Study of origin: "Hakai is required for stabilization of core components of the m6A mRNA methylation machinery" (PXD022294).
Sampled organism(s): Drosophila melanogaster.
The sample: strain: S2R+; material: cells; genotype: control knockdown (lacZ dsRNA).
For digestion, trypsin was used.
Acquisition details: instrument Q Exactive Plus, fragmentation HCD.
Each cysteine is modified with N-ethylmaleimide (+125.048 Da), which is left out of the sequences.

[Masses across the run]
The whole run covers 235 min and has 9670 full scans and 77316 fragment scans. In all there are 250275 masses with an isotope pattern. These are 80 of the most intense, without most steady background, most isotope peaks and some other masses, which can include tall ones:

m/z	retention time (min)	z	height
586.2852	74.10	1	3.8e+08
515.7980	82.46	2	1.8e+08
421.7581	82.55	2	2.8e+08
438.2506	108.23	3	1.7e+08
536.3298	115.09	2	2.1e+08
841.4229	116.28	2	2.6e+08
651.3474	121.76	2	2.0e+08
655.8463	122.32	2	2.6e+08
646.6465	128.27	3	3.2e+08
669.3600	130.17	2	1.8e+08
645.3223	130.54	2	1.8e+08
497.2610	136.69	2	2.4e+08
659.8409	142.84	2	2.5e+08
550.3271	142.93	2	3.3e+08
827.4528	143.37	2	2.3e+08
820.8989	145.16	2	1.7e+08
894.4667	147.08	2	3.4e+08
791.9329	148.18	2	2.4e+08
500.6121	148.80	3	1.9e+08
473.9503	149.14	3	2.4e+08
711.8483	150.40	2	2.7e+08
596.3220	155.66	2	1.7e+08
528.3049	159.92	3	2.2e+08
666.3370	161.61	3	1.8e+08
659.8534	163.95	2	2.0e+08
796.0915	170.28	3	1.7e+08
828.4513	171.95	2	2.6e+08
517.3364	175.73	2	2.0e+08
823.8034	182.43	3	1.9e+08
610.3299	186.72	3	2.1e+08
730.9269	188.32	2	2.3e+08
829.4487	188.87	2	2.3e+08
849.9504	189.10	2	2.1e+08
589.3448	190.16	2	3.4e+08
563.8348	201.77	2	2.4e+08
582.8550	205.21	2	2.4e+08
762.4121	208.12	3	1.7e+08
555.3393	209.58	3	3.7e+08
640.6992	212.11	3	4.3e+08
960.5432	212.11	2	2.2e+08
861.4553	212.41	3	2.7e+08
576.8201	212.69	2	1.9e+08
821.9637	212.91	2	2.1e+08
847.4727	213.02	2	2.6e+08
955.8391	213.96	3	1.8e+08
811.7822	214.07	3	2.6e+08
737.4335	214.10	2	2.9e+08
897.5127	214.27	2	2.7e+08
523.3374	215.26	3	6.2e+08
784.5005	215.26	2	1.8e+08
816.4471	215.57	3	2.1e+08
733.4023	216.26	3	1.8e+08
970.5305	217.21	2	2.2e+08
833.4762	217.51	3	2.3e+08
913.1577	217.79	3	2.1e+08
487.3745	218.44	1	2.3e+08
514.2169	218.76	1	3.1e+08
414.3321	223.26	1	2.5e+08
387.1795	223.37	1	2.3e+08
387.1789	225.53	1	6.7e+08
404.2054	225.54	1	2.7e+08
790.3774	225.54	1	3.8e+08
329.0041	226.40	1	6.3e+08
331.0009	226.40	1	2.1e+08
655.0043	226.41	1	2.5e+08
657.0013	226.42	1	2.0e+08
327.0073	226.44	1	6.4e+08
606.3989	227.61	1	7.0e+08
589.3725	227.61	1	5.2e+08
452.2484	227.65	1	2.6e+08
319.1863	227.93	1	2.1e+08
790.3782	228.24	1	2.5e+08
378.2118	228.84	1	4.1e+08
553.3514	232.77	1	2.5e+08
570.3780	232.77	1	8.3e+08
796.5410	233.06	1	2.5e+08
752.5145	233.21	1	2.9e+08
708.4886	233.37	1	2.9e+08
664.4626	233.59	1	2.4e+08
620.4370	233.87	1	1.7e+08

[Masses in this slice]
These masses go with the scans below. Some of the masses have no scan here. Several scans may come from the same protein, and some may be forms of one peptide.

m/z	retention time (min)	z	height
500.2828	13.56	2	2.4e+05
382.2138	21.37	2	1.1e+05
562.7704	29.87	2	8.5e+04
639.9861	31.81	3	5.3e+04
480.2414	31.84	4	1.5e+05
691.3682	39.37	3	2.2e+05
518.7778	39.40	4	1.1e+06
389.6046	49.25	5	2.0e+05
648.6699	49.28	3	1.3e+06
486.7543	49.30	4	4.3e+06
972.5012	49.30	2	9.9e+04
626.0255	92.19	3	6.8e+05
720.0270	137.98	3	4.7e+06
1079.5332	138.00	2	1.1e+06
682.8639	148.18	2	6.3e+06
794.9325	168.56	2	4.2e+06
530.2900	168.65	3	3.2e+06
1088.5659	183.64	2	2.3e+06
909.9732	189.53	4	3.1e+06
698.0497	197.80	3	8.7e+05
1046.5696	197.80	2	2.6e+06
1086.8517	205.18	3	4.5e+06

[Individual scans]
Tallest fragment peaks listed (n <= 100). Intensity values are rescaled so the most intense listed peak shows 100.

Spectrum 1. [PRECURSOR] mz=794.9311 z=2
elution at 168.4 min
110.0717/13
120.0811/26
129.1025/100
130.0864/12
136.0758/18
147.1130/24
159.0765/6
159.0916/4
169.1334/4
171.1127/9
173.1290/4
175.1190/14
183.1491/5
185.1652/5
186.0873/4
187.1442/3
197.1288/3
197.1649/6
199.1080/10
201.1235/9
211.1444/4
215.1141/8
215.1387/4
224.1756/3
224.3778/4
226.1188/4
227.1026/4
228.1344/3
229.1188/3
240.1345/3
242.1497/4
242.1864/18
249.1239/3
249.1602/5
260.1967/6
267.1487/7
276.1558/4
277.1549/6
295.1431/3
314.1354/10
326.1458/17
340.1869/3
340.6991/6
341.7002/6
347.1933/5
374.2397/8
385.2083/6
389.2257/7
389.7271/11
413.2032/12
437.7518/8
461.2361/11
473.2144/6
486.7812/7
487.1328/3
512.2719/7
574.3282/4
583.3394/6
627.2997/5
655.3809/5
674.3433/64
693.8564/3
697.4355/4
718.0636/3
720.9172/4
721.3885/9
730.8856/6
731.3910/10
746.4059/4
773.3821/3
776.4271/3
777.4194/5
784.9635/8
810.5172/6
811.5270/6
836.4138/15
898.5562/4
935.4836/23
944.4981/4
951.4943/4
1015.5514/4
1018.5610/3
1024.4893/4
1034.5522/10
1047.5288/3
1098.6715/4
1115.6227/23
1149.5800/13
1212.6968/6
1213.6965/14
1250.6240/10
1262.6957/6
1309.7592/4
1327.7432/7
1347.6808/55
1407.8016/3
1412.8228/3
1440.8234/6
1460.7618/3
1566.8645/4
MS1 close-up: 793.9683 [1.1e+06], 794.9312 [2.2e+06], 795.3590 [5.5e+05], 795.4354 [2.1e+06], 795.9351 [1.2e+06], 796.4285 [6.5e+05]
Match: KLPTDVVDFINAEK (confidence 99%)
From: Muscle-specific protein 300 kDa, isoform G (Msp300, M9MRJ4)
What each peak is: y1-H2O = 129.1025; y12²⁺ = 674.3433; y12 = 1347.6808; Imm-F = 120.0811; y1 = 147.1130; y8 = 935.4836; b2 = 242.1864; y7 = 836.4138; y10 = 1149.5800; internal PTDV = 413.2032; y1-NH3 = 130.0864; y4 = 461.2361; y9 = 1034.5522; internal PTD = 314.1354; y11 = 1250.6240; y13²⁺ isotope = 731.3910; y6 = 721.3885; internal PTDVV = 512.2719; y13²⁺ = 730.8856; internal PTDVVD = 627.2997; y3 = 347.1933; b9 = 1015.5514; y2 = 276.1558; b2-H2O = 224.1756; y13 = 1460.7618
Further peaks fit a co-eluting peptide: RIVSQLISSLDNLK (2+, m/z 793.47): y2 = 260.1967; y3 = 374.2397; b6 = 697.4355; b7 = 810.5172; b11 = 1212.6968

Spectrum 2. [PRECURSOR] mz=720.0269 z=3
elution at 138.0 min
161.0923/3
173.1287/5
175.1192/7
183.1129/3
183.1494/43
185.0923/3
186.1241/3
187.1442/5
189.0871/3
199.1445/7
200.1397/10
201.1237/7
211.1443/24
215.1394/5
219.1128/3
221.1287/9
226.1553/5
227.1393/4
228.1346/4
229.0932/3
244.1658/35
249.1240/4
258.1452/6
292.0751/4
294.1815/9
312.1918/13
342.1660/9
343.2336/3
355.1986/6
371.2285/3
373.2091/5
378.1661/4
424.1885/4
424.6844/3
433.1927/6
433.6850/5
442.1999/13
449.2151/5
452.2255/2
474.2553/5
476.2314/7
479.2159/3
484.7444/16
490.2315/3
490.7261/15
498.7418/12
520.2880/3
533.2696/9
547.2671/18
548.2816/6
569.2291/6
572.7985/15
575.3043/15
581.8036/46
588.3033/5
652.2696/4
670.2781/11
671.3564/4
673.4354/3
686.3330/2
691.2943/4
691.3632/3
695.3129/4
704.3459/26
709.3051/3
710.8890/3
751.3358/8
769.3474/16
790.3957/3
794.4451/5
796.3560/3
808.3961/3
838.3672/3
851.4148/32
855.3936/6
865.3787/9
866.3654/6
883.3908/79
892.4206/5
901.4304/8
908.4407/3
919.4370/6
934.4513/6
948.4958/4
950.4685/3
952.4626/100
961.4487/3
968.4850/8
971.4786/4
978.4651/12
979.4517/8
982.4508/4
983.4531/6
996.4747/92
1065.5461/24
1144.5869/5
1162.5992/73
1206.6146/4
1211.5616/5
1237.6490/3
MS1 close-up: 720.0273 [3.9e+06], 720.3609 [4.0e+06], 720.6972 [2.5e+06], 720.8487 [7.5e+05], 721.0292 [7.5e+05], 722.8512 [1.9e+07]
Match: STNEHTVNIPITFETTEPK (confidence 99%)
From: Muscle-specific protein 300 kDa, isoform G (Msp300, M9MRJ4)
What each peak is: y8 = 952.4626; b9 = 996.4747; b8 = 883.3908; y10 = 1162.5992; y10²⁺ = 581.8036; internal IP-CO = 183.1494; y2 = 244.1658; y7 = 851.4148; y6 = 704.3459; internal IP = 211.1443; y9 = 1065.5461; b10²⁺ = 547.2671; b7 = 769.3474; y10-H2O²⁺ = 572.7985; y5 = 575.3043; b8²⁺ = 442.1999; internal PIT = 312.1918; b9²⁺ = 498.7418; b9-H2O = 978.4651; b6 = 670.2781; internal NI-CO = 200.1397; b8-H2O = 865.3787; internal PIT-H2O = 294.1815; internal TF-CO = 221.1287; b7-H2O = 751.3358; b9-NH3 = 979.4517; a9 = 968.4850; internal TV = 201.1237; b5 = 569.2291; b8-H2O²⁺ = 433.1927; y3-H2O = 355.1986; b8-NH3 = 866.3654; a8 = 855.3936; y8-H2O = 934.4513; y10-H2O = 1144.5869; internal TV-CO = 173.1287; b8-NH3²⁺ = 433.6850; internal IT-CO = 187.1442; y4 = 474.2553; internal IT = 215.1394; y3 = 373.2091; internal PITFE = 588.3033; y2-H2O = 226.1553; internal NI = 228.1346; internal TFE = 378.1661; b11 = 1206.6146; y2-NH3 = 227.1393; internal TF = 249.1240; b6-H2O = 652.2696; b9-NH3²⁺ = 490.2315; internal TV-H2O = 183.1129; internal TFET = 479.2159; a2 = 161.0923; b2 = 189.0871; internal HTVN = 452.2255; y6-H2O = 686.3330

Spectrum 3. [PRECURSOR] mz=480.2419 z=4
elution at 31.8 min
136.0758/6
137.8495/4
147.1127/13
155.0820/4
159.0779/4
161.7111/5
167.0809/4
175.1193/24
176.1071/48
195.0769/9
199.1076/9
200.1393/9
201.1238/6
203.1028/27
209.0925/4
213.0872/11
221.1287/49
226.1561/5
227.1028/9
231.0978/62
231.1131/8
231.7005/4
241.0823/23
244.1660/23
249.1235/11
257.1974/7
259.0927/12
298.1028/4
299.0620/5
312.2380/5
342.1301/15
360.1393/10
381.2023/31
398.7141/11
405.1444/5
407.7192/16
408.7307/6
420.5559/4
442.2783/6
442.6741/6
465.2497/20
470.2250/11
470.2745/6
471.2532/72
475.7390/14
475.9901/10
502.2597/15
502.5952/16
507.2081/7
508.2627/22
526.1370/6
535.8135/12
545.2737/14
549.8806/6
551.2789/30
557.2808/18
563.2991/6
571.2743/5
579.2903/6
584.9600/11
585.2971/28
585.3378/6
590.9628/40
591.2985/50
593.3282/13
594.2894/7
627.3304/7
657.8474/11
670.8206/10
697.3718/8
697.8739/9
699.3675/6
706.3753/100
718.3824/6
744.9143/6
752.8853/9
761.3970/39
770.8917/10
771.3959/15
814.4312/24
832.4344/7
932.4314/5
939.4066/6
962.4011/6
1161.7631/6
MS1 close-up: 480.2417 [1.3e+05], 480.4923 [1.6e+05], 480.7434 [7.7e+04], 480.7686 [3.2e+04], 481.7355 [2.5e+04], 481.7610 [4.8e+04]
Match: FTEEPEDKKPSEEKPK (confidence 99%)
From: Muscle-specific protein 300 kDa, isoform G (Msp300, M9MRJ4)
What each peak is: y12²⁺ = 706.3753; y12³⁺ = 471.2532; y15³⁺ isotope = 591.2985; a2 = 221.1287; y15³⁺ = 590.9628; y7 = 814.4312; y2 = 244.1660; y14³⁺ = 557.2808; y7²⁺ = 407.7192; y13²⁺ isotope = 771.3959; internal PED = 342.1301; p-H2O⁴⁺ = 475.7390; y1 = 147.1127; y10²⁺ = 593.3282; y9²⁺ = 535.8135; b2 = 249.1235; internal PEDK = 470.2250; y7-H2O²⁺ = 398.7141; y11²⁺ = 657.8474; y13²⁺ = 770.8917; internal TEE = 360.1393; p-NH3⁴⁺ = 475.9901; y12-H2O²⁺ isotope = 697.8739; b2-H2O = 231.1131; y12-H2O²⁺ = 697.3718; b4 = 507.2081; y6-H2O = 699.3675; y2-H2O = 226.1561; internal PSEEK = 571.2743

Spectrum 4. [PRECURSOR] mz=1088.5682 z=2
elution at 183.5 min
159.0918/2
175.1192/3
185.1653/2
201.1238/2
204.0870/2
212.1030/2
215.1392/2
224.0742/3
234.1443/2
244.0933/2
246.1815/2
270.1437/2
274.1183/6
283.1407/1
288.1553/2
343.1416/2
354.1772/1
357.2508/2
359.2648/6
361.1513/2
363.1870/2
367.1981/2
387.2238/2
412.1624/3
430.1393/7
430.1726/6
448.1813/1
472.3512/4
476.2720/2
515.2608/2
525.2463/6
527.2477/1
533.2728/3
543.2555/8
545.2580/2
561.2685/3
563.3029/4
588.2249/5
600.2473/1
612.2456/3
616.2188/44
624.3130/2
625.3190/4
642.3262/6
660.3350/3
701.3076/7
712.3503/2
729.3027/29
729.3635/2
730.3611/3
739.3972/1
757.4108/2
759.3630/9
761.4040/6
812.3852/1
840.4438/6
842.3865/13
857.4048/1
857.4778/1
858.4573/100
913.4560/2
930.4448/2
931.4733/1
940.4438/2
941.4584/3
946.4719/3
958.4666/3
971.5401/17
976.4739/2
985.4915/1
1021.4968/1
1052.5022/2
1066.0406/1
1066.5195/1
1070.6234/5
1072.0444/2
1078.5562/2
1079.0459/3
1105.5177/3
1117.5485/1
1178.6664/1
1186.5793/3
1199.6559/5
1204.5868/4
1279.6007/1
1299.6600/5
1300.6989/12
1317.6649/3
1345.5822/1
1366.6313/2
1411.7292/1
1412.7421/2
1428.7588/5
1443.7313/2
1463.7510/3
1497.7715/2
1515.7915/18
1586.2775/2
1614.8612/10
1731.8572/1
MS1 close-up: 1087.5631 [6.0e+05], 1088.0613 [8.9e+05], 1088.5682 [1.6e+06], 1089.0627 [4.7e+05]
Match: SWSSIVSQTEVLPPTSIESK via the M+1 peak (confidence 99%)
From: Muscle-specific protein 300 kDa, isoform G (Msp300, M9MRJ4)
What each peak is: y8 = 858.4573; y14 = 1515.7915; y9 = 971.5401; y12 = 1300.6989; y15 = 1614.8612; b5-H2O = 543.2555; y7 = 761.4040; b6-H2O = 642.3262; b4-H2O = 430.1726; b2 = 274.1183; y8-H2O = 840.4438; y11 = 1199.6559; b12-H2O = 1299.6600; y13 = 1428.7588; internal PPTSIE = 625.3190; y5 = 563.3029; b11 = 1204.5868; b6 = 660.3350; b11-H2O = 1186.5793; b12 = 1317.6649; b5 = 561.2685; b7-H2O isotope = 730.3611; b10 = 1105.5177; a5 = 533.2728; b9-H2O = 958.4666; b9 = 976.4739; y13-NH3 isotope = 1412.7421; y3 = 363.1870; y4 = 476.2720; y2 = 234.1443; y14-H2O = 1497.7715; internal SSI-H2O = 270.1437; Imm-W = 159.0918; internal SSI = 288.1553; b3 = 361.1513; internal SSIV = 387.2238; b7-H2O = 729.3635; b3-H2O = 343.1416; internal SI = 201.1238; y13-NH3 = 1411.7292; b4 = 448.1813

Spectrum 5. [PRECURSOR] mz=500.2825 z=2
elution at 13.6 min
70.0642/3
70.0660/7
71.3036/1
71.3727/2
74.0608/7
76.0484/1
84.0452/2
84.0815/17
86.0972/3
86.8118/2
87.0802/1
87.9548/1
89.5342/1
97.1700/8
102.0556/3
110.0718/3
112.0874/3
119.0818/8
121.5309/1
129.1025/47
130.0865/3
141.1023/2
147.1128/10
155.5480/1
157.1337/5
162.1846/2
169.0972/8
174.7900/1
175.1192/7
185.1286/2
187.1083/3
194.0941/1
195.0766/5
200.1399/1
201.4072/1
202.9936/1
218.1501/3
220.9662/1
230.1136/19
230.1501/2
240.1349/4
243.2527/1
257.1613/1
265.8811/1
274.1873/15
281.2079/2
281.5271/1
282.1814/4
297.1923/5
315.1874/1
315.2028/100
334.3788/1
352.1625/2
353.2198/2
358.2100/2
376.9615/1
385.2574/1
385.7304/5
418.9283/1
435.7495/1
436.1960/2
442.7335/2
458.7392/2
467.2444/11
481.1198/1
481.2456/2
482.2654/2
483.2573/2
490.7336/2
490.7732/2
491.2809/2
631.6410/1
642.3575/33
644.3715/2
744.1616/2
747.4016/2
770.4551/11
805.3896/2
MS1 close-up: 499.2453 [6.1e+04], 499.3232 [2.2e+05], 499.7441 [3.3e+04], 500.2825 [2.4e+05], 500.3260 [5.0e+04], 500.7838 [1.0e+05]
Match: unknown

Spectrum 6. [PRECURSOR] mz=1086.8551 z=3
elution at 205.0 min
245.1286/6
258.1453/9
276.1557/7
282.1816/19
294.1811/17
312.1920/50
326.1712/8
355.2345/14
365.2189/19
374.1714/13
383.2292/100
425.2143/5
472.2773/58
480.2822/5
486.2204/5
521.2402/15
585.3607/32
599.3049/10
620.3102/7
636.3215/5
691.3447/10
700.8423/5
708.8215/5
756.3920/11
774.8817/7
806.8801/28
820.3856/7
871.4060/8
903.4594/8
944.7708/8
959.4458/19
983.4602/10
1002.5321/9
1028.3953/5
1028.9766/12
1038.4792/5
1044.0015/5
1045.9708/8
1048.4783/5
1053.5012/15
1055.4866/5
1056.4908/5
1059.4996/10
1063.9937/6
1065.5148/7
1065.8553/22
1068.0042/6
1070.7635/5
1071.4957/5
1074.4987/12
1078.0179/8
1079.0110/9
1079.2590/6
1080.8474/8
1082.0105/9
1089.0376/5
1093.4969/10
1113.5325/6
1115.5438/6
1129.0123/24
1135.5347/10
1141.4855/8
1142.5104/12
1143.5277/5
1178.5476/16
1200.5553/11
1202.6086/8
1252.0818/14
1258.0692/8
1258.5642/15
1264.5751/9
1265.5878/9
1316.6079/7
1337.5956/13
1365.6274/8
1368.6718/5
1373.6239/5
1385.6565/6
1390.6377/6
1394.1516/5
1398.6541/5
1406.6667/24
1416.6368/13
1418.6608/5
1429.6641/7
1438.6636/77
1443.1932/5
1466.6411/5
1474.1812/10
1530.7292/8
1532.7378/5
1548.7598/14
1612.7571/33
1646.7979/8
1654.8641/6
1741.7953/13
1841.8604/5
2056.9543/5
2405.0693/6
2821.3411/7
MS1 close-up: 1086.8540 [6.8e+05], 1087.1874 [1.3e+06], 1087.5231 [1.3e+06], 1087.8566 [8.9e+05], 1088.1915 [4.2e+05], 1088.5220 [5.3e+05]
Match: TPLAPFEFVAESEVEPVSESHM[+15.9949]EDLPVEK (confidence 99%)
From: Muscle-specific protein 300 kDa, isoform G (Msp300, M9MRJ4)
What each peak is: b4 = 383.2292; y25²⁺ = 1438.6636; y4 = 472.2773; b3 = 312.1920; y14 = 1612.7571; y5 = 585.3607; y14²⁺ = 806.8801; y25-CH4SO²⁺ = 1406.6667; y20²⁺ = 1129.0123; p-CH4SO³⁺ isotope = 1065.8553; b4-H2O = 365.2189; internal PLA = 282.1816; y8-NH3 = 959.4458; b3-H2O = 294.1811; y21²⁺ = 1178.5476; internal PFEF = 521.2402; a4 = 355.2345; y14-CH4SO = 1548.7598; y22²⁺ = 1252.0818; internal PFE = 374.1714; b24²⁺ = 1337.5956; y15 = 1741.7953; y12 = 1416.6368; y18²⁺ = 1028.9766; b7 = 756.3920; y10 = 1200.5553; y19²⁺ = 1093.4969; y26²⁺ = 1474.1812; internal PFEFVA = 691.3447; b9 = 1002.5321; y2-H2O = 258.1453; b15 = 1646.7979; b11 = 1202.6086; y15²⁺ = 871.4060; internal VEP = 326.1712; y27²⁺ = 1530.7292; p-H2O³⁺ = 1080.8474; b8 = 903.4594; internal PFEFV = 620.3102; y2 = 276.1557; p-CH4SO³⁺ = 1065.5148; y25-H2O²⁺ = 1429.6641; y14-CH4SO²⁺ = 774.8817; y23²⁺ = 1316.6079; internal PF = 245.1286; y9 = 1113.5325; b5 = 480.2822; y12²⁺ = 708.8215; b25²⁺ = 1394.1516; y18 = 2056.9543

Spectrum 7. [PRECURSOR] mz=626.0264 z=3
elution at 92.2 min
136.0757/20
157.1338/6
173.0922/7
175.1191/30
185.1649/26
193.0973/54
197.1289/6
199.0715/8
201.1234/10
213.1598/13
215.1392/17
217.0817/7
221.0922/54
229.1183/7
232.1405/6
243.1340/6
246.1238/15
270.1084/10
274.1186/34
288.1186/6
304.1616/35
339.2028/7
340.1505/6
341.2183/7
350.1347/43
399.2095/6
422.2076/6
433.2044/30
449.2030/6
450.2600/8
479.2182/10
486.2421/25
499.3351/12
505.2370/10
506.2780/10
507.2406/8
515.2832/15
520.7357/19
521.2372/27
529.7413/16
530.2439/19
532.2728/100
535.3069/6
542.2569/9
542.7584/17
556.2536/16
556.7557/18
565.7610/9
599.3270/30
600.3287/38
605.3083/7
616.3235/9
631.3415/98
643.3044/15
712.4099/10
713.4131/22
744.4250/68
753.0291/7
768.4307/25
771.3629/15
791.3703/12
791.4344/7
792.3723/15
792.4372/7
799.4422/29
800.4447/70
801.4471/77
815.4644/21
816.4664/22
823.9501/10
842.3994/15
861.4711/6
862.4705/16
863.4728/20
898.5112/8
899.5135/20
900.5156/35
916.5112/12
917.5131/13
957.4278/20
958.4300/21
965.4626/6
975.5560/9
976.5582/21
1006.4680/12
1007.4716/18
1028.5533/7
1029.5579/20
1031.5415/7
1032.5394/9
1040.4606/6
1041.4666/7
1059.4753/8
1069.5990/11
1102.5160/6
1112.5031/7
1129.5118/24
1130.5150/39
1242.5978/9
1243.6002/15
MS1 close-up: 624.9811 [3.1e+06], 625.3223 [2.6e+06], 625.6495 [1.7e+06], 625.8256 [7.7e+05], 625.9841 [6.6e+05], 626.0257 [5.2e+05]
Match: not identified

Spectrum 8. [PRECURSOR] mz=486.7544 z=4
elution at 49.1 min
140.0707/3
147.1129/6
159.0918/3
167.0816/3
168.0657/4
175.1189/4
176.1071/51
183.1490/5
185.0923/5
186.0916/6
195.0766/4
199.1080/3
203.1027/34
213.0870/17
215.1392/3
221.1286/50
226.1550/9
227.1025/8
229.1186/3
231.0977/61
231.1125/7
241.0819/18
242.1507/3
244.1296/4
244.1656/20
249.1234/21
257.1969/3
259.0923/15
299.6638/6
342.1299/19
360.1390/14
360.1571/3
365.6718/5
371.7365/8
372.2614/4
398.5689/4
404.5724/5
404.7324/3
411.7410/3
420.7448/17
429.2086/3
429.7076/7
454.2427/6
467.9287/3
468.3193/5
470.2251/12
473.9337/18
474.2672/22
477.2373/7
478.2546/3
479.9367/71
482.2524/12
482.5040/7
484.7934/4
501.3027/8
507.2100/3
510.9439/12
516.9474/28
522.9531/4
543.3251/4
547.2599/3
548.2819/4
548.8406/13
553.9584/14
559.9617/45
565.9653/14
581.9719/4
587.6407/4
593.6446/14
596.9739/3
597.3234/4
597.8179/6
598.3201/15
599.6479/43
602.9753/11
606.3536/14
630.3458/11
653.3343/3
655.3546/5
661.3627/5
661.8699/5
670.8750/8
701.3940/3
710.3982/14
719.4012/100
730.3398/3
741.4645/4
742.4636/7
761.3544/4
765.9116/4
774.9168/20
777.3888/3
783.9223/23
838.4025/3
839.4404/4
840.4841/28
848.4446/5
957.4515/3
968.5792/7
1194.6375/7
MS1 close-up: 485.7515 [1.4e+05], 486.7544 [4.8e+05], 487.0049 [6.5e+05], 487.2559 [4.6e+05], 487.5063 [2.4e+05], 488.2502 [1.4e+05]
Match: FTEEPEDKKPLEEKPK (confidence 99%)
From: Muscle-specific protein 300 kDa, isoform G (Msp300, M9MRJ4)
What each peak is: y12²⁺ = 719.4012; y12³⁺ = 479.9367; internal TE = 231.0977; a2 = 221.1286; y15³⁺ = 599.6479; internal TE-CO = 203.1027; y7 = 840.4841; y13²⁺ = 783.9223; b2 = 249.1234; y2 = 244.1656; y13-H2O²⁺ = 774.9168; internal PED = 342.1299; internal EE-H2O = 241.0819; y7²⁺ = 420.7448; internal TE-H2O = 213.0870; internal PEDKK = 598.3201; internal EE = 259.0923; internal TEE = 360.1390; y12-H2O²⁺ = 710.3982; y14³⁺ = 565.9653; y10²⁺ = 606.3536; y9²⁺ = 548.8406; p-H2O⁴⁺ = 482.2524; internal PEDK = 470.2251; y5 = 630.3458; y2-H2O = 226.1550; y4 = 501.3027; y11²⁺ = 670.8750; internal EP = 227.1025; p-H2O⁴⁺ isotope = 482.5040; b2-H2O = 231.1125; y8 = 968.5792; y1 = 147.1129; y11-H2O²⁺ = 661.8699; y10³⁺ = 404.5724; y14²⁺ = 848.4446; y3 = 372.2614; internal DK = 244.1296; internal PLEEK = 597.3234; y14-H2O²⁺ = 839.4404; y8²⁺ = 484.7934; y13³⁺ = 522.9531; internal EP-CO = 199.1080; b4 = 507.2100; y7-H2O²⁺ = 411.7410; y4-H2O²⁺ = 242.1507; b3-H2O = 360.1571; internal KK = 257.1969

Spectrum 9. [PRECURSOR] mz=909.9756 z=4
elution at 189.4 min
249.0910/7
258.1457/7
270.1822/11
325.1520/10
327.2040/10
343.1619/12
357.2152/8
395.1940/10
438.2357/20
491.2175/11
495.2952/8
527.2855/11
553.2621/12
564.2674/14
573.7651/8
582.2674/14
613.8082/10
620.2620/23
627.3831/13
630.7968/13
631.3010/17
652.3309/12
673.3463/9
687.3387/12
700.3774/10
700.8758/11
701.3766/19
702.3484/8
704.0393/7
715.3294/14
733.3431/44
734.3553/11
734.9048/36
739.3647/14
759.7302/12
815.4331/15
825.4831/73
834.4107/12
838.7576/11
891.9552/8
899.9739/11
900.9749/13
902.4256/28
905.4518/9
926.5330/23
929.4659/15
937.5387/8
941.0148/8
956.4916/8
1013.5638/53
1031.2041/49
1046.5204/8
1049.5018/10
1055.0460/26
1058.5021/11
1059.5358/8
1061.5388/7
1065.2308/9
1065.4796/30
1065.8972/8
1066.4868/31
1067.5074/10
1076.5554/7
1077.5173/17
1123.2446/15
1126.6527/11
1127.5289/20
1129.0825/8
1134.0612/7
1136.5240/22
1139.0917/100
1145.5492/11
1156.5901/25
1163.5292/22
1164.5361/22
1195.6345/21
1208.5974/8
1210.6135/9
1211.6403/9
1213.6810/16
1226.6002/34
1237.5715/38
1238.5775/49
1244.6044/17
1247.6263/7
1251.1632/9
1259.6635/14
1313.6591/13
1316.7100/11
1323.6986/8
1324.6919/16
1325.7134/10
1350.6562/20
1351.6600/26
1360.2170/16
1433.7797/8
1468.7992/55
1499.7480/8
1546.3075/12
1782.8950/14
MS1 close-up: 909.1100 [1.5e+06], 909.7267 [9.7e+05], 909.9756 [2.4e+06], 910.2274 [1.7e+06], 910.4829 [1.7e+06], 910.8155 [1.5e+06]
Match: VAVSSTPEFSIQLPAPTKPSVWSSSDTYAEVVKK via the M+1 peak (confidence 85%); alternatively another sequence or form (confidence 15%)
From: Muscle-specific protein 300 kDa, isoform G (Msp300, M9MRJ4)
What each peak is: y21²⁺ = 1139.0917; y28³⁺ = 1031.2041; y19²⁺ = 1055.0460; y22²⁺ = 1195.6345; y23²⁺ = 1259.6635; y16 = 1782.8950; y12 = 1313.6591; y15-H2O²⁺ = 834.4107; y21³⁺ = 759.7302; y28²⁺ = 1546.3075; b3 = 270.1822; b6-H2O = 527.2855; internal PTK = 327.2040; y23-NH3²⁺ = 1251.1632; y13 = 1499.7480; internal PAPTK = 495.2952; y8 = 937.5387; y16²⁺ = 891.9552; internal PEFSIQ = 702.3484; b4 = 357.2152; internal AVS = 258.1457

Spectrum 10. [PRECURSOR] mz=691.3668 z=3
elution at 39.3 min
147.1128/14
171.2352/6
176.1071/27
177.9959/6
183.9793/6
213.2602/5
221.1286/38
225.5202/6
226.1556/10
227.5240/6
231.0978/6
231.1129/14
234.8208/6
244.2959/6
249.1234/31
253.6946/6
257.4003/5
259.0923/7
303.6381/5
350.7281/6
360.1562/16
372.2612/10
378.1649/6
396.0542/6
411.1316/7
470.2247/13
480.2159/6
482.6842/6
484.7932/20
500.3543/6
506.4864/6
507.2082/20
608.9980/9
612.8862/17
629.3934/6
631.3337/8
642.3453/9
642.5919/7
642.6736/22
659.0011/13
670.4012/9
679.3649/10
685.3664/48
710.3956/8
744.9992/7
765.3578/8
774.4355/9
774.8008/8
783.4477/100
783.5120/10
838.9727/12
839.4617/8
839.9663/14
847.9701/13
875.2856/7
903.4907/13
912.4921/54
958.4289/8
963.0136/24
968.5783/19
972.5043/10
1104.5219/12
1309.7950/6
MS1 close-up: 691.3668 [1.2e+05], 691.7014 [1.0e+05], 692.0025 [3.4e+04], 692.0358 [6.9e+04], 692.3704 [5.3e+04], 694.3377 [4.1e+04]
Relative to scan 8, this peptide measures about 128.09 Da heavier. The peaks in common include that scan's b2, b4 and y1. Shifted by that mass, divided by the ion's charge: that scan's y2 to 372.2612 (y3 here), y3 to 500.3543 (y4 here), y4 to 629.3934 (y5 here), y7 to 968.5783 (y8 here), y7²⁺ to 484.7932 (y8²⁺ here).
Match: FTEEPEDKKPLEEKPKK (confidence 99%)
From: Muscle-specific protein 300 kDa, isoform G (Msp300, M9MRJ4)
What each peak is: y13²⁺ = 783.4477; y15²⁺ = 912.4921; p-H2O³⁺ = 685.3664; a2 = 221.1286; b2 = 249.1234; y16²⁺ = 963.0136; y8²⁺ = 484.7932; b4 = 507.2082; y8 = 968.5783; y10²⁺ = 612.8862; b3-H2O = 360.1562; y1 = 147.1128; y14-NH3²⁺ isotope = 839.9663; b2-H2O = 231.1129; y14²⁺ = 847.9701; internal PEDK = 470.2247; y15-H2O²⁺ = 903.4907; b9 = 1104.5219; y14-H2O²⁺ = 838.9727; y3 = 372.2612; internal KP = 226.1556; y16³⁺ = 642.3453; y11²⁺ = 670.4012; y14-NH3²⁺ = 839.4617; internal EE = 259.0923; internal TE = 231.0978; y4 = 500.3543; y5 = 629.3934; b3 = 378.1649

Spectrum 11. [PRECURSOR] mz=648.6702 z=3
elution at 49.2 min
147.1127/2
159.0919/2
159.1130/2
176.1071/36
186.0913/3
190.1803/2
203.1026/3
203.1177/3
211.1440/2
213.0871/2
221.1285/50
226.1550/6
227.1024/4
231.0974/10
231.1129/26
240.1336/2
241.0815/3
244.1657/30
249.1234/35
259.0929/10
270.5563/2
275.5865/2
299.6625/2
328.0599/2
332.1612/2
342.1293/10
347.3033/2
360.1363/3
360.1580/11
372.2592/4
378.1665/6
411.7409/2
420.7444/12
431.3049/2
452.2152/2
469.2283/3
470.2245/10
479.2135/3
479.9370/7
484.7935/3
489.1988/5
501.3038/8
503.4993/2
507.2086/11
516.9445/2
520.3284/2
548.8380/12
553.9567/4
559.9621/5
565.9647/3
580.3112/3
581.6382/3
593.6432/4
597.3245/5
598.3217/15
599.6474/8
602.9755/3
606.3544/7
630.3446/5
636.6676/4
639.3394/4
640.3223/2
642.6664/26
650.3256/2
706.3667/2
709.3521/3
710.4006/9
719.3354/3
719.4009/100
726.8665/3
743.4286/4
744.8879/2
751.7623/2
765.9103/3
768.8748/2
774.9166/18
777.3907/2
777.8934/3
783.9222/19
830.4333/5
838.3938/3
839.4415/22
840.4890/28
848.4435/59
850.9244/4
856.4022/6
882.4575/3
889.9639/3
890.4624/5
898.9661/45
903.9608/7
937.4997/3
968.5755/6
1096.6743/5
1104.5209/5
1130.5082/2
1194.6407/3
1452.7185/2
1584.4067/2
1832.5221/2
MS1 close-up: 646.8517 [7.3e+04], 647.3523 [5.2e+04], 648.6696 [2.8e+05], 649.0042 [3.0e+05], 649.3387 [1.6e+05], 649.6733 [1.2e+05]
Same neutral mass as scan 8, in a different charge state and at about the same time. Shared peaks include scan 8's y8²⁺, y9²⁺, y10²⁺, y12²⁺, y13²⁺, y14²⁺, y14³⁺ and y15³⁺.
Match: FTEEPEDKKPLEEKPK (confidence 99%)
From: Muscle-specific protein 300 kDa, isoform G (Msp300, M9MRJ4)
What each peak is: y12²⁺ = 719.4009; y14²⁺ = 848.4435; a2 = 221.1285; y15²⁺ = 898.9661; b2 = 249.1234; y2 = 244.1657; y7 = 840.4890; p-H2O³⁺ = 642.6664; b2-H2O = 231.1129; y14-H2O²⁺ = 839.4415; y13²⁺ = 783.9222; y13-H2O²⁺ = 774.9166; internal PEDKK = 598.3217; y7²⁺ = 420.7444; y9²⁺ = 548.8380; b3-H2O = 360.1580; b4 = 507.2086; internal PED = 342.1293; internal PEDK = 470.2245; internal EE = 259.0929; internal TE = 231.0974; y12-H2O²⁺ = 710.4006; y15³⁺ = 599.6474; y4 = 501.3038; y10²⁺ = 606.3544; y2-H2O = 226.1550; b3 = 378.1665; y8 = 968.5755; internal PLEEK = 597.3245; y9 = 1096.6743; y15-NH3²⁺ = 890.4624; y5 = 630.3446; b9 = 1104.5209; b4-H2O = 489.1988; b14²⁺ = 850.9244; internal EP = 227.1024; y3 = 372.2592; y6 = 743.4286; y15-H2O²⁺ = 889.9639; internal EE-H2O = 241.0815; internal PLEE = 469.2283; y14³⁺ = 565.9647; a4 = 479.2135; internal TE-CO = 203.1026; y8²⁺ = 484.7935; internal TE-H2O = 213.0871; internal PL = 211.1440; y1 = 147.1127; y7-H2O²⁺ = 411.7409

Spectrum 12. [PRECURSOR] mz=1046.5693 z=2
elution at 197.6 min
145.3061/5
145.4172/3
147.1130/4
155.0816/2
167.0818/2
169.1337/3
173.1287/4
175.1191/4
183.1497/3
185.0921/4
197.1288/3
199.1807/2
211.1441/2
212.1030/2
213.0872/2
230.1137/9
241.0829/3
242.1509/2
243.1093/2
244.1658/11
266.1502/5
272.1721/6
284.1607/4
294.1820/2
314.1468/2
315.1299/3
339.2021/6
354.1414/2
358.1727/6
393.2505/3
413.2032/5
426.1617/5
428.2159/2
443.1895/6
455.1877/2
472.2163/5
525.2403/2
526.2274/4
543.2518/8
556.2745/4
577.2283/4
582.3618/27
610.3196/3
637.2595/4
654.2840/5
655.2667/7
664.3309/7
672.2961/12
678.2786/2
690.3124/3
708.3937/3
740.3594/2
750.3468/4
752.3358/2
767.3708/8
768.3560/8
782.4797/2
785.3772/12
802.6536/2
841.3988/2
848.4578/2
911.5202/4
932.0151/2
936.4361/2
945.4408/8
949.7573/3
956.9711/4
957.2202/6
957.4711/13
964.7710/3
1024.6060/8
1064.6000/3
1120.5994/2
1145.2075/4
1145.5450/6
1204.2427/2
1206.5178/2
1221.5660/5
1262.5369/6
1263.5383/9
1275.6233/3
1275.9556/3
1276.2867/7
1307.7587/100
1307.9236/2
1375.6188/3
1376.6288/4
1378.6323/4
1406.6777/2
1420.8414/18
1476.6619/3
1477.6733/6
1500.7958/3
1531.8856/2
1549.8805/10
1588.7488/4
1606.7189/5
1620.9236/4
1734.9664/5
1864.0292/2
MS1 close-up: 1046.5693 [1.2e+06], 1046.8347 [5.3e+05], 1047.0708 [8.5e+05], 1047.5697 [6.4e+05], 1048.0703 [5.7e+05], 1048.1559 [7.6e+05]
Match: TQQNAEIPSVLESLPIQPK (confidence 99%)
From: Muscle-specific protein 300 kDa, isoform G (Msp300, M9MRJ4)
What each peak is: y12 = 1307.7587; y5 = 582.3618; y13 = 1420.8414; b7 = 785.3772; b6 = 672.2961; y2 = 244.1658; y14 = 1549.8805; b2 = 230.1137; b7-NH3 = 768.3560; y9 = 1024.6060; b7-H2O = 767.3708; b5 = 543.2518; b6-NH3 = 655.2667; b3 = 358.1727; internal PIQ = 339.2021; internal QNAE = 443.1895; internal PSV-H2O = 266.1502; b6-H2O = 654.2840; y16 = 1734.9664; b4 = 472.2163; y1 = 147.1130; b5-NH3 = 526.2274; internal PS = 185.0921; y15 = 1620.9236; y8 = 911.5202; internal PSV = 284.1607; internal NAE = 315.1299; internal IP-CO = 183.1497; y7 = 782.4797; b4-NH3 = 455.1877; internal IQ = 242.1509; b2-H2O = 212.1030; b2-NH3 = 213.0872; internal IP = 211.1441; internal PS-H2O = 167.0818; y14-H2O = 1531.8856; internal QNA = 314.1468; y17²⁺ = 932.0151; internal NAEI = 428.2159; b5-H2O = 525.2403; internal QN = 243.1093

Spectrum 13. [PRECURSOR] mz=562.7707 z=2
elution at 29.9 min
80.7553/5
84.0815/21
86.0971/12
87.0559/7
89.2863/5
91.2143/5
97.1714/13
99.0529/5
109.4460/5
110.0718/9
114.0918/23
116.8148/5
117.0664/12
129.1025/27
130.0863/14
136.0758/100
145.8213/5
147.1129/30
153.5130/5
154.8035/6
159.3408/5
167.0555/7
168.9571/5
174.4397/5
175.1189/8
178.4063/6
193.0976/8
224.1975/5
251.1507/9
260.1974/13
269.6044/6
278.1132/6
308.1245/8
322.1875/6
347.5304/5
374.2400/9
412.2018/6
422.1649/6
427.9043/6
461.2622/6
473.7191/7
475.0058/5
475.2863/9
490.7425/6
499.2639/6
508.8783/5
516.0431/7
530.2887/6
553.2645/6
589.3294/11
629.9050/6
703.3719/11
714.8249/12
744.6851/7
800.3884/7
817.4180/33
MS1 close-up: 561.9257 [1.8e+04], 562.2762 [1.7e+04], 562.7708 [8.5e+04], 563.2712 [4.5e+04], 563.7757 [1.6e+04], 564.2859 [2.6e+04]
Match: SGYNNNTNIK (confidence 99%)
From: Muscle-specific protein 300 kDa, isoform G (Msp300, M9MRJ4)
What each peak is: Imm-Y = 136.0758; y7 = 817.4180; y1 = 147.1129; y1-H2O = 129.1025; Imm-K-NH3 = 84.0815; y1-NH3 = 130.0863; y2 = 260.1974; Imm-L/I = 86.0971; a2 = 117.0664; y6 = 703.3719; y5 = 589.3294; y4 = 475.2863; y3 = 374.2400; b3 = 308.1245; y7-NH3 = 800.3884; Imm-N = 87.0559; b4 = 422.1649; internal YN = 278.1132; y8²⁺ = 490.7425

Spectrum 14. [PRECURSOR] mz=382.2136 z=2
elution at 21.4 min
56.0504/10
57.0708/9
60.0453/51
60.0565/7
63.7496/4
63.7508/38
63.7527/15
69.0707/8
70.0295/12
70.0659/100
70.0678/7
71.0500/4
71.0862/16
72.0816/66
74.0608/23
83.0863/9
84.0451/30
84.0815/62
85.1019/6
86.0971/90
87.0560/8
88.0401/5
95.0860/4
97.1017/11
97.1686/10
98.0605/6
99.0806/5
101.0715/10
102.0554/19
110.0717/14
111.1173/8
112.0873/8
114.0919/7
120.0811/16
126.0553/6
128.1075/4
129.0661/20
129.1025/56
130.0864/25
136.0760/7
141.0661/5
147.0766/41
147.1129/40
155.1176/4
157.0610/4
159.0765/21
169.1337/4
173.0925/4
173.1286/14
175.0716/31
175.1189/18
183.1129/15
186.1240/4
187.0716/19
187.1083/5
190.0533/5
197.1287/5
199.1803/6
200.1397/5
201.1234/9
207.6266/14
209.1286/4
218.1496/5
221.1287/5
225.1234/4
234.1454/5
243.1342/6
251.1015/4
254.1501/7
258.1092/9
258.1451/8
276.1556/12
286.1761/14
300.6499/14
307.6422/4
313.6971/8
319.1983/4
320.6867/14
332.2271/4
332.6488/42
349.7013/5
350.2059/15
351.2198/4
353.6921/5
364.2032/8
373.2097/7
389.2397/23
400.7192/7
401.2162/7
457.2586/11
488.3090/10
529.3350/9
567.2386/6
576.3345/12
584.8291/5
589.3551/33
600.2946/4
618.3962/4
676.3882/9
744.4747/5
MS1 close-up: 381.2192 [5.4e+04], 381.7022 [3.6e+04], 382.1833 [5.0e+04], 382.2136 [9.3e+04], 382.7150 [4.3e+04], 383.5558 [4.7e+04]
Match: SSTVIEK (confidence 95%)
From: Muscle-specific protein 300 kDa, isoform G (Msp300, M9MRJ4)
What each peak is: Imm-L/I = 86.0971; Imm-V = 72.0816; Imm-K-NH3 = 84.0815; y1-H2O = 129.1025; a1 = 60.0453; a2 = 147.0766; y1 = 147.1129; y5 = 589.3551; b2 = 175.0716; Imm-E-H2O = 84.0451; y1-NH3 = 130.0864; Imm-T = 74.0608; y3 = 389.2397; Imm-E = 102.0554; y5-H2O²⁺ = 286.1761; y2 = 276.1556; y4 = 488.3090; b3-H2O = 258.1092; y6 = 676.3882; y2-H2O = 258.1451; p-H2O²⁺ = 373.2097; b2-H2O = 157.0610

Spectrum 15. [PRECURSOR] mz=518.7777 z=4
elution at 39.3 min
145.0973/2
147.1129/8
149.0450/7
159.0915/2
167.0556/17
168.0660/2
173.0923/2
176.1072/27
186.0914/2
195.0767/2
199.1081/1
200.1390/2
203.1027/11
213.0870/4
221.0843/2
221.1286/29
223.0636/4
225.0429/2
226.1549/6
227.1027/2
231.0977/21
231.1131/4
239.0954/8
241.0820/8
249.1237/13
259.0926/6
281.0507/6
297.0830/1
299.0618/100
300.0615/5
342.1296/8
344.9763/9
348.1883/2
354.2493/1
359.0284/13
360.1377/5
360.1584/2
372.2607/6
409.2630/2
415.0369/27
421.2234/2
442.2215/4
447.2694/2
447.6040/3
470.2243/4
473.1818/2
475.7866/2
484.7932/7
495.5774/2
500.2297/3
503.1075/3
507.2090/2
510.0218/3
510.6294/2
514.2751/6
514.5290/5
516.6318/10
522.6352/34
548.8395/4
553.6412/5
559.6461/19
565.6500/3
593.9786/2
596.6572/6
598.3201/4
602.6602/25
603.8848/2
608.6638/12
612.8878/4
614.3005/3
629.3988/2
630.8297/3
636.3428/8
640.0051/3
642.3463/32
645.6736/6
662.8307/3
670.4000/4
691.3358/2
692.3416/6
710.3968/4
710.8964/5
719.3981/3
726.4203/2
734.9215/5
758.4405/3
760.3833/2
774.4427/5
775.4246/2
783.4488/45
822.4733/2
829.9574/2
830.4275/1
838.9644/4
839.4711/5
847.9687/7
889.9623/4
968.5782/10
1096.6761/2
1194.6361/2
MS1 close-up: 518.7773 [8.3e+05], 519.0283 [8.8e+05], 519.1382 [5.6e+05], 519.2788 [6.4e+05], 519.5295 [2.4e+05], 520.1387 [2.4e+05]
Same neutral mass as scan 10, at another charge and at about the same time. The peaks in common include scan 10's y5, y8, y8²⁺, y10²⁺, y11²⁺, y13²⁺, y14²⁺ and y16³⁺.
Match: FTEEPEDKKPLEEKPKK (confidence 99%)
From: Muscle-specific protein 300 kDa, isoform G (Msp300, M9MRJ4)
What each peak is: y13²⁺ = 783.4488; y13³⁺ = 522.6352; y16³⁺ = 642.3463; a2 = 221.1286; b2 = 249.1237; y15³⁺ = 608.6638; y8 = 968.5782; internal PED = 342.1296; y1 = 147.1129; y14²⁺ = 847.9687; y8²⁺ = 484.7932; y3 = 372.2607; p-H2O⁴⁺ = 514.2751; p-H2O⁴⁺ isotope = 514.5290; y13-H2O²⁺ = 774.4427; y14-H2O²⁺ isotope = 839.4711; internal TEE = 360.1377; y12²⁺ = 734.9215; y14-H2O²⁺ = 838.9644; y9²⁺ = 548.8395; y11²⁺ = 670.4000; y10²⁺ = 612.8878; b2-H2O = 231.1131; internal PEDK = 470.2243; internal PEDKK = 598.3201; y6 = 758.4405; y14³⁺ = 565.6500; y11³⁺ isotope = 447.6040; y11³⁺ = 447.2694; y5 = 629.3988; y9 = 1096.6761; y8-H2O²⁺ = 475.7866; b4 = 507.2090; b3-H2O = 360.1584; y10-H2O²⁺ = 603.8848; y3-H2O = 354.2493

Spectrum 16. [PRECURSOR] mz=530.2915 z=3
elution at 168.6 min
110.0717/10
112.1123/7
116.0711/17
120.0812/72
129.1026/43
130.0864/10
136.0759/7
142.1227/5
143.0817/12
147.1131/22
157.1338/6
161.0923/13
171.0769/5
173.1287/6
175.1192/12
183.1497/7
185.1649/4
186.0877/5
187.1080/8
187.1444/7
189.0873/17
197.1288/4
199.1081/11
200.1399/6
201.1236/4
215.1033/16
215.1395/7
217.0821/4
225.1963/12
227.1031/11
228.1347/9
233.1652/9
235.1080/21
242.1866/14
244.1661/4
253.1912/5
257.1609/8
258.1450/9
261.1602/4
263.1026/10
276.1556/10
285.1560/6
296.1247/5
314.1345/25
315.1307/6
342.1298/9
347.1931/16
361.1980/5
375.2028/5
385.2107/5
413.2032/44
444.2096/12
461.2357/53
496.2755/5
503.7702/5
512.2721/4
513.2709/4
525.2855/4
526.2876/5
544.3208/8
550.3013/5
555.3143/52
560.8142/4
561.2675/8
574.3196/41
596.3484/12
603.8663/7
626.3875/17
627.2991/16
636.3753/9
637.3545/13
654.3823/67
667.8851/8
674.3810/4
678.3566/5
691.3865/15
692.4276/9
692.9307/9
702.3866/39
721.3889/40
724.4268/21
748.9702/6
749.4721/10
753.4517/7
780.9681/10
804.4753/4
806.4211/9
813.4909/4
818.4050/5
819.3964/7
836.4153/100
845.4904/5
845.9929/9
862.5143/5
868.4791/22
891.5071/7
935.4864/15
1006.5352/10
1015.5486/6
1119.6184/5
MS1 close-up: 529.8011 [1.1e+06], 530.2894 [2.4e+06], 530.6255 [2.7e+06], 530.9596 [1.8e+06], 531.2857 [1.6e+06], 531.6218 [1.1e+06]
Same neutral mass as scan 1, in a different charge state and at about the same time. Shared peaks include that scan's b9, y1, y2, y3, y4, y6, y7 and y8.
Match: KLPTDVVDFINAEK (confidence 99%)
From: Muscle-specific protein 300 kDa, isoform G (Msp300, M9MRJ4)
What each peak is: y7 = 836.4153; Imm-F = 120.0812; b6 = 654.3823; y4 = 461.2357; b5 = 555.3143; internal PTDV = 413.2032; y1-H2O = 129.1026; y5 = 574.3196; y6 = 721.3889; internal PTD = 314.1345; y1 = 147.1131; b8 = 868.4791; internal DF-CO = 235.1080; a6 = 626.3875; internal TD-CO = 189.0873; y3 = 347.1931; internal PTDVVD = 627.2991; internal DV = 215.1033; y8 = 935.4864; b2 = 242.1866; b6-NH3 = 637.3545; y4-NH3 = 444.2096; internal PT = 199.1081; y1-NH3 = 130.0864; internal DF = 263.1026; y2 = 276.1556; internal FI-CO = 233.1652; internal IN = 228.1347; b6-H2O = 636.3753; y2-H2O = 258.1450; internal DV-CO = 187.1080; y7-NH3 = 819.3964; b7 = 753.4517; internal NAE = 315.1307; internal IN-CO = 200.1399; b9 = 1015.5486; internal NA = 186.0877; internal PTD-H2O = 296.1247; y7-H2O = 818.4050; y6²⁺ = 361.1980; internal FIN = 375.2028; internal TD = 217.0821; internal FI = 261.1602; internal PTDVV = 512.2721

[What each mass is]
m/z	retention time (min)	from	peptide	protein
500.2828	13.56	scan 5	no label	-
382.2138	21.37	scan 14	SSTVIEK	Msp300
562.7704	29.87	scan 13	SGYNNNTNIK	Msp300
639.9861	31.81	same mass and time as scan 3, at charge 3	FTEEPEDKKPSEEKPK	Msp300
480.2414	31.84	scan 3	FTEEPEDKKPSEEKPK	Msp300
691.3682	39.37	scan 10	FTEEPEDKKPLEEKPKK	Msp300
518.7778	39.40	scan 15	FTEEPEDKKPLEEKPKK	Msp300
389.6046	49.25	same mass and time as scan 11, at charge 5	FTEEPEDKKPLEEKPK	Msp300
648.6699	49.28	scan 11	FTEEPEDKKPLEEKPK	Msp300
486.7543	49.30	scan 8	FTEEPEDKKPLEEKPK	Msp300
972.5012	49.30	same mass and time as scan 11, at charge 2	FTEEPEDKKPLEEKPK	Msp300
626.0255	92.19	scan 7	no label	-
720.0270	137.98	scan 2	STNEHTVNIPITFETTEPK	Msp300
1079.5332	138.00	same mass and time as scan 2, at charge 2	STNEHTVNIPITFETTEPK	Msp300
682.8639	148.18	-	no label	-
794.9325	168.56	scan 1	KLPTDVVDFINAEK	Msp300
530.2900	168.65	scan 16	KLPTDVVDFINAEK	Msp300
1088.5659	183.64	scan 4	SWSSIVSQTEVLPPTSIESK via the M+1 peak	Msp300
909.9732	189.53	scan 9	VAVSSTPEFSIQLPAPTKPSVWSSSDTYAEVVKK via the M+1 peak	Msp300
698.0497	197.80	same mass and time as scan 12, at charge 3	TQQNAEIPSVLESLPIQPK	Msp300
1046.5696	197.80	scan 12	TQQNAEIPSVLESLPIQPK	Msp300
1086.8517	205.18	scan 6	TPLAPFEFVAESEVEPVSESHM[+15.9949]EDLPVEK	Msp300

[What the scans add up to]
- Scans 1, 2, 3, 4, 6, 8, 9, 10, 11, 12, 13, 14, 15 and 16: 11 peptides of Muscle-specific protein 300 kDa, isoform G (Msp300, M9MRJ4). These scans cover residues 5218-5224, 5262-5300, 5439-5455, 5763-5778, 7720-7763, 7993-8011, 8022-8035 and 8070-8098 of its 13540 residues.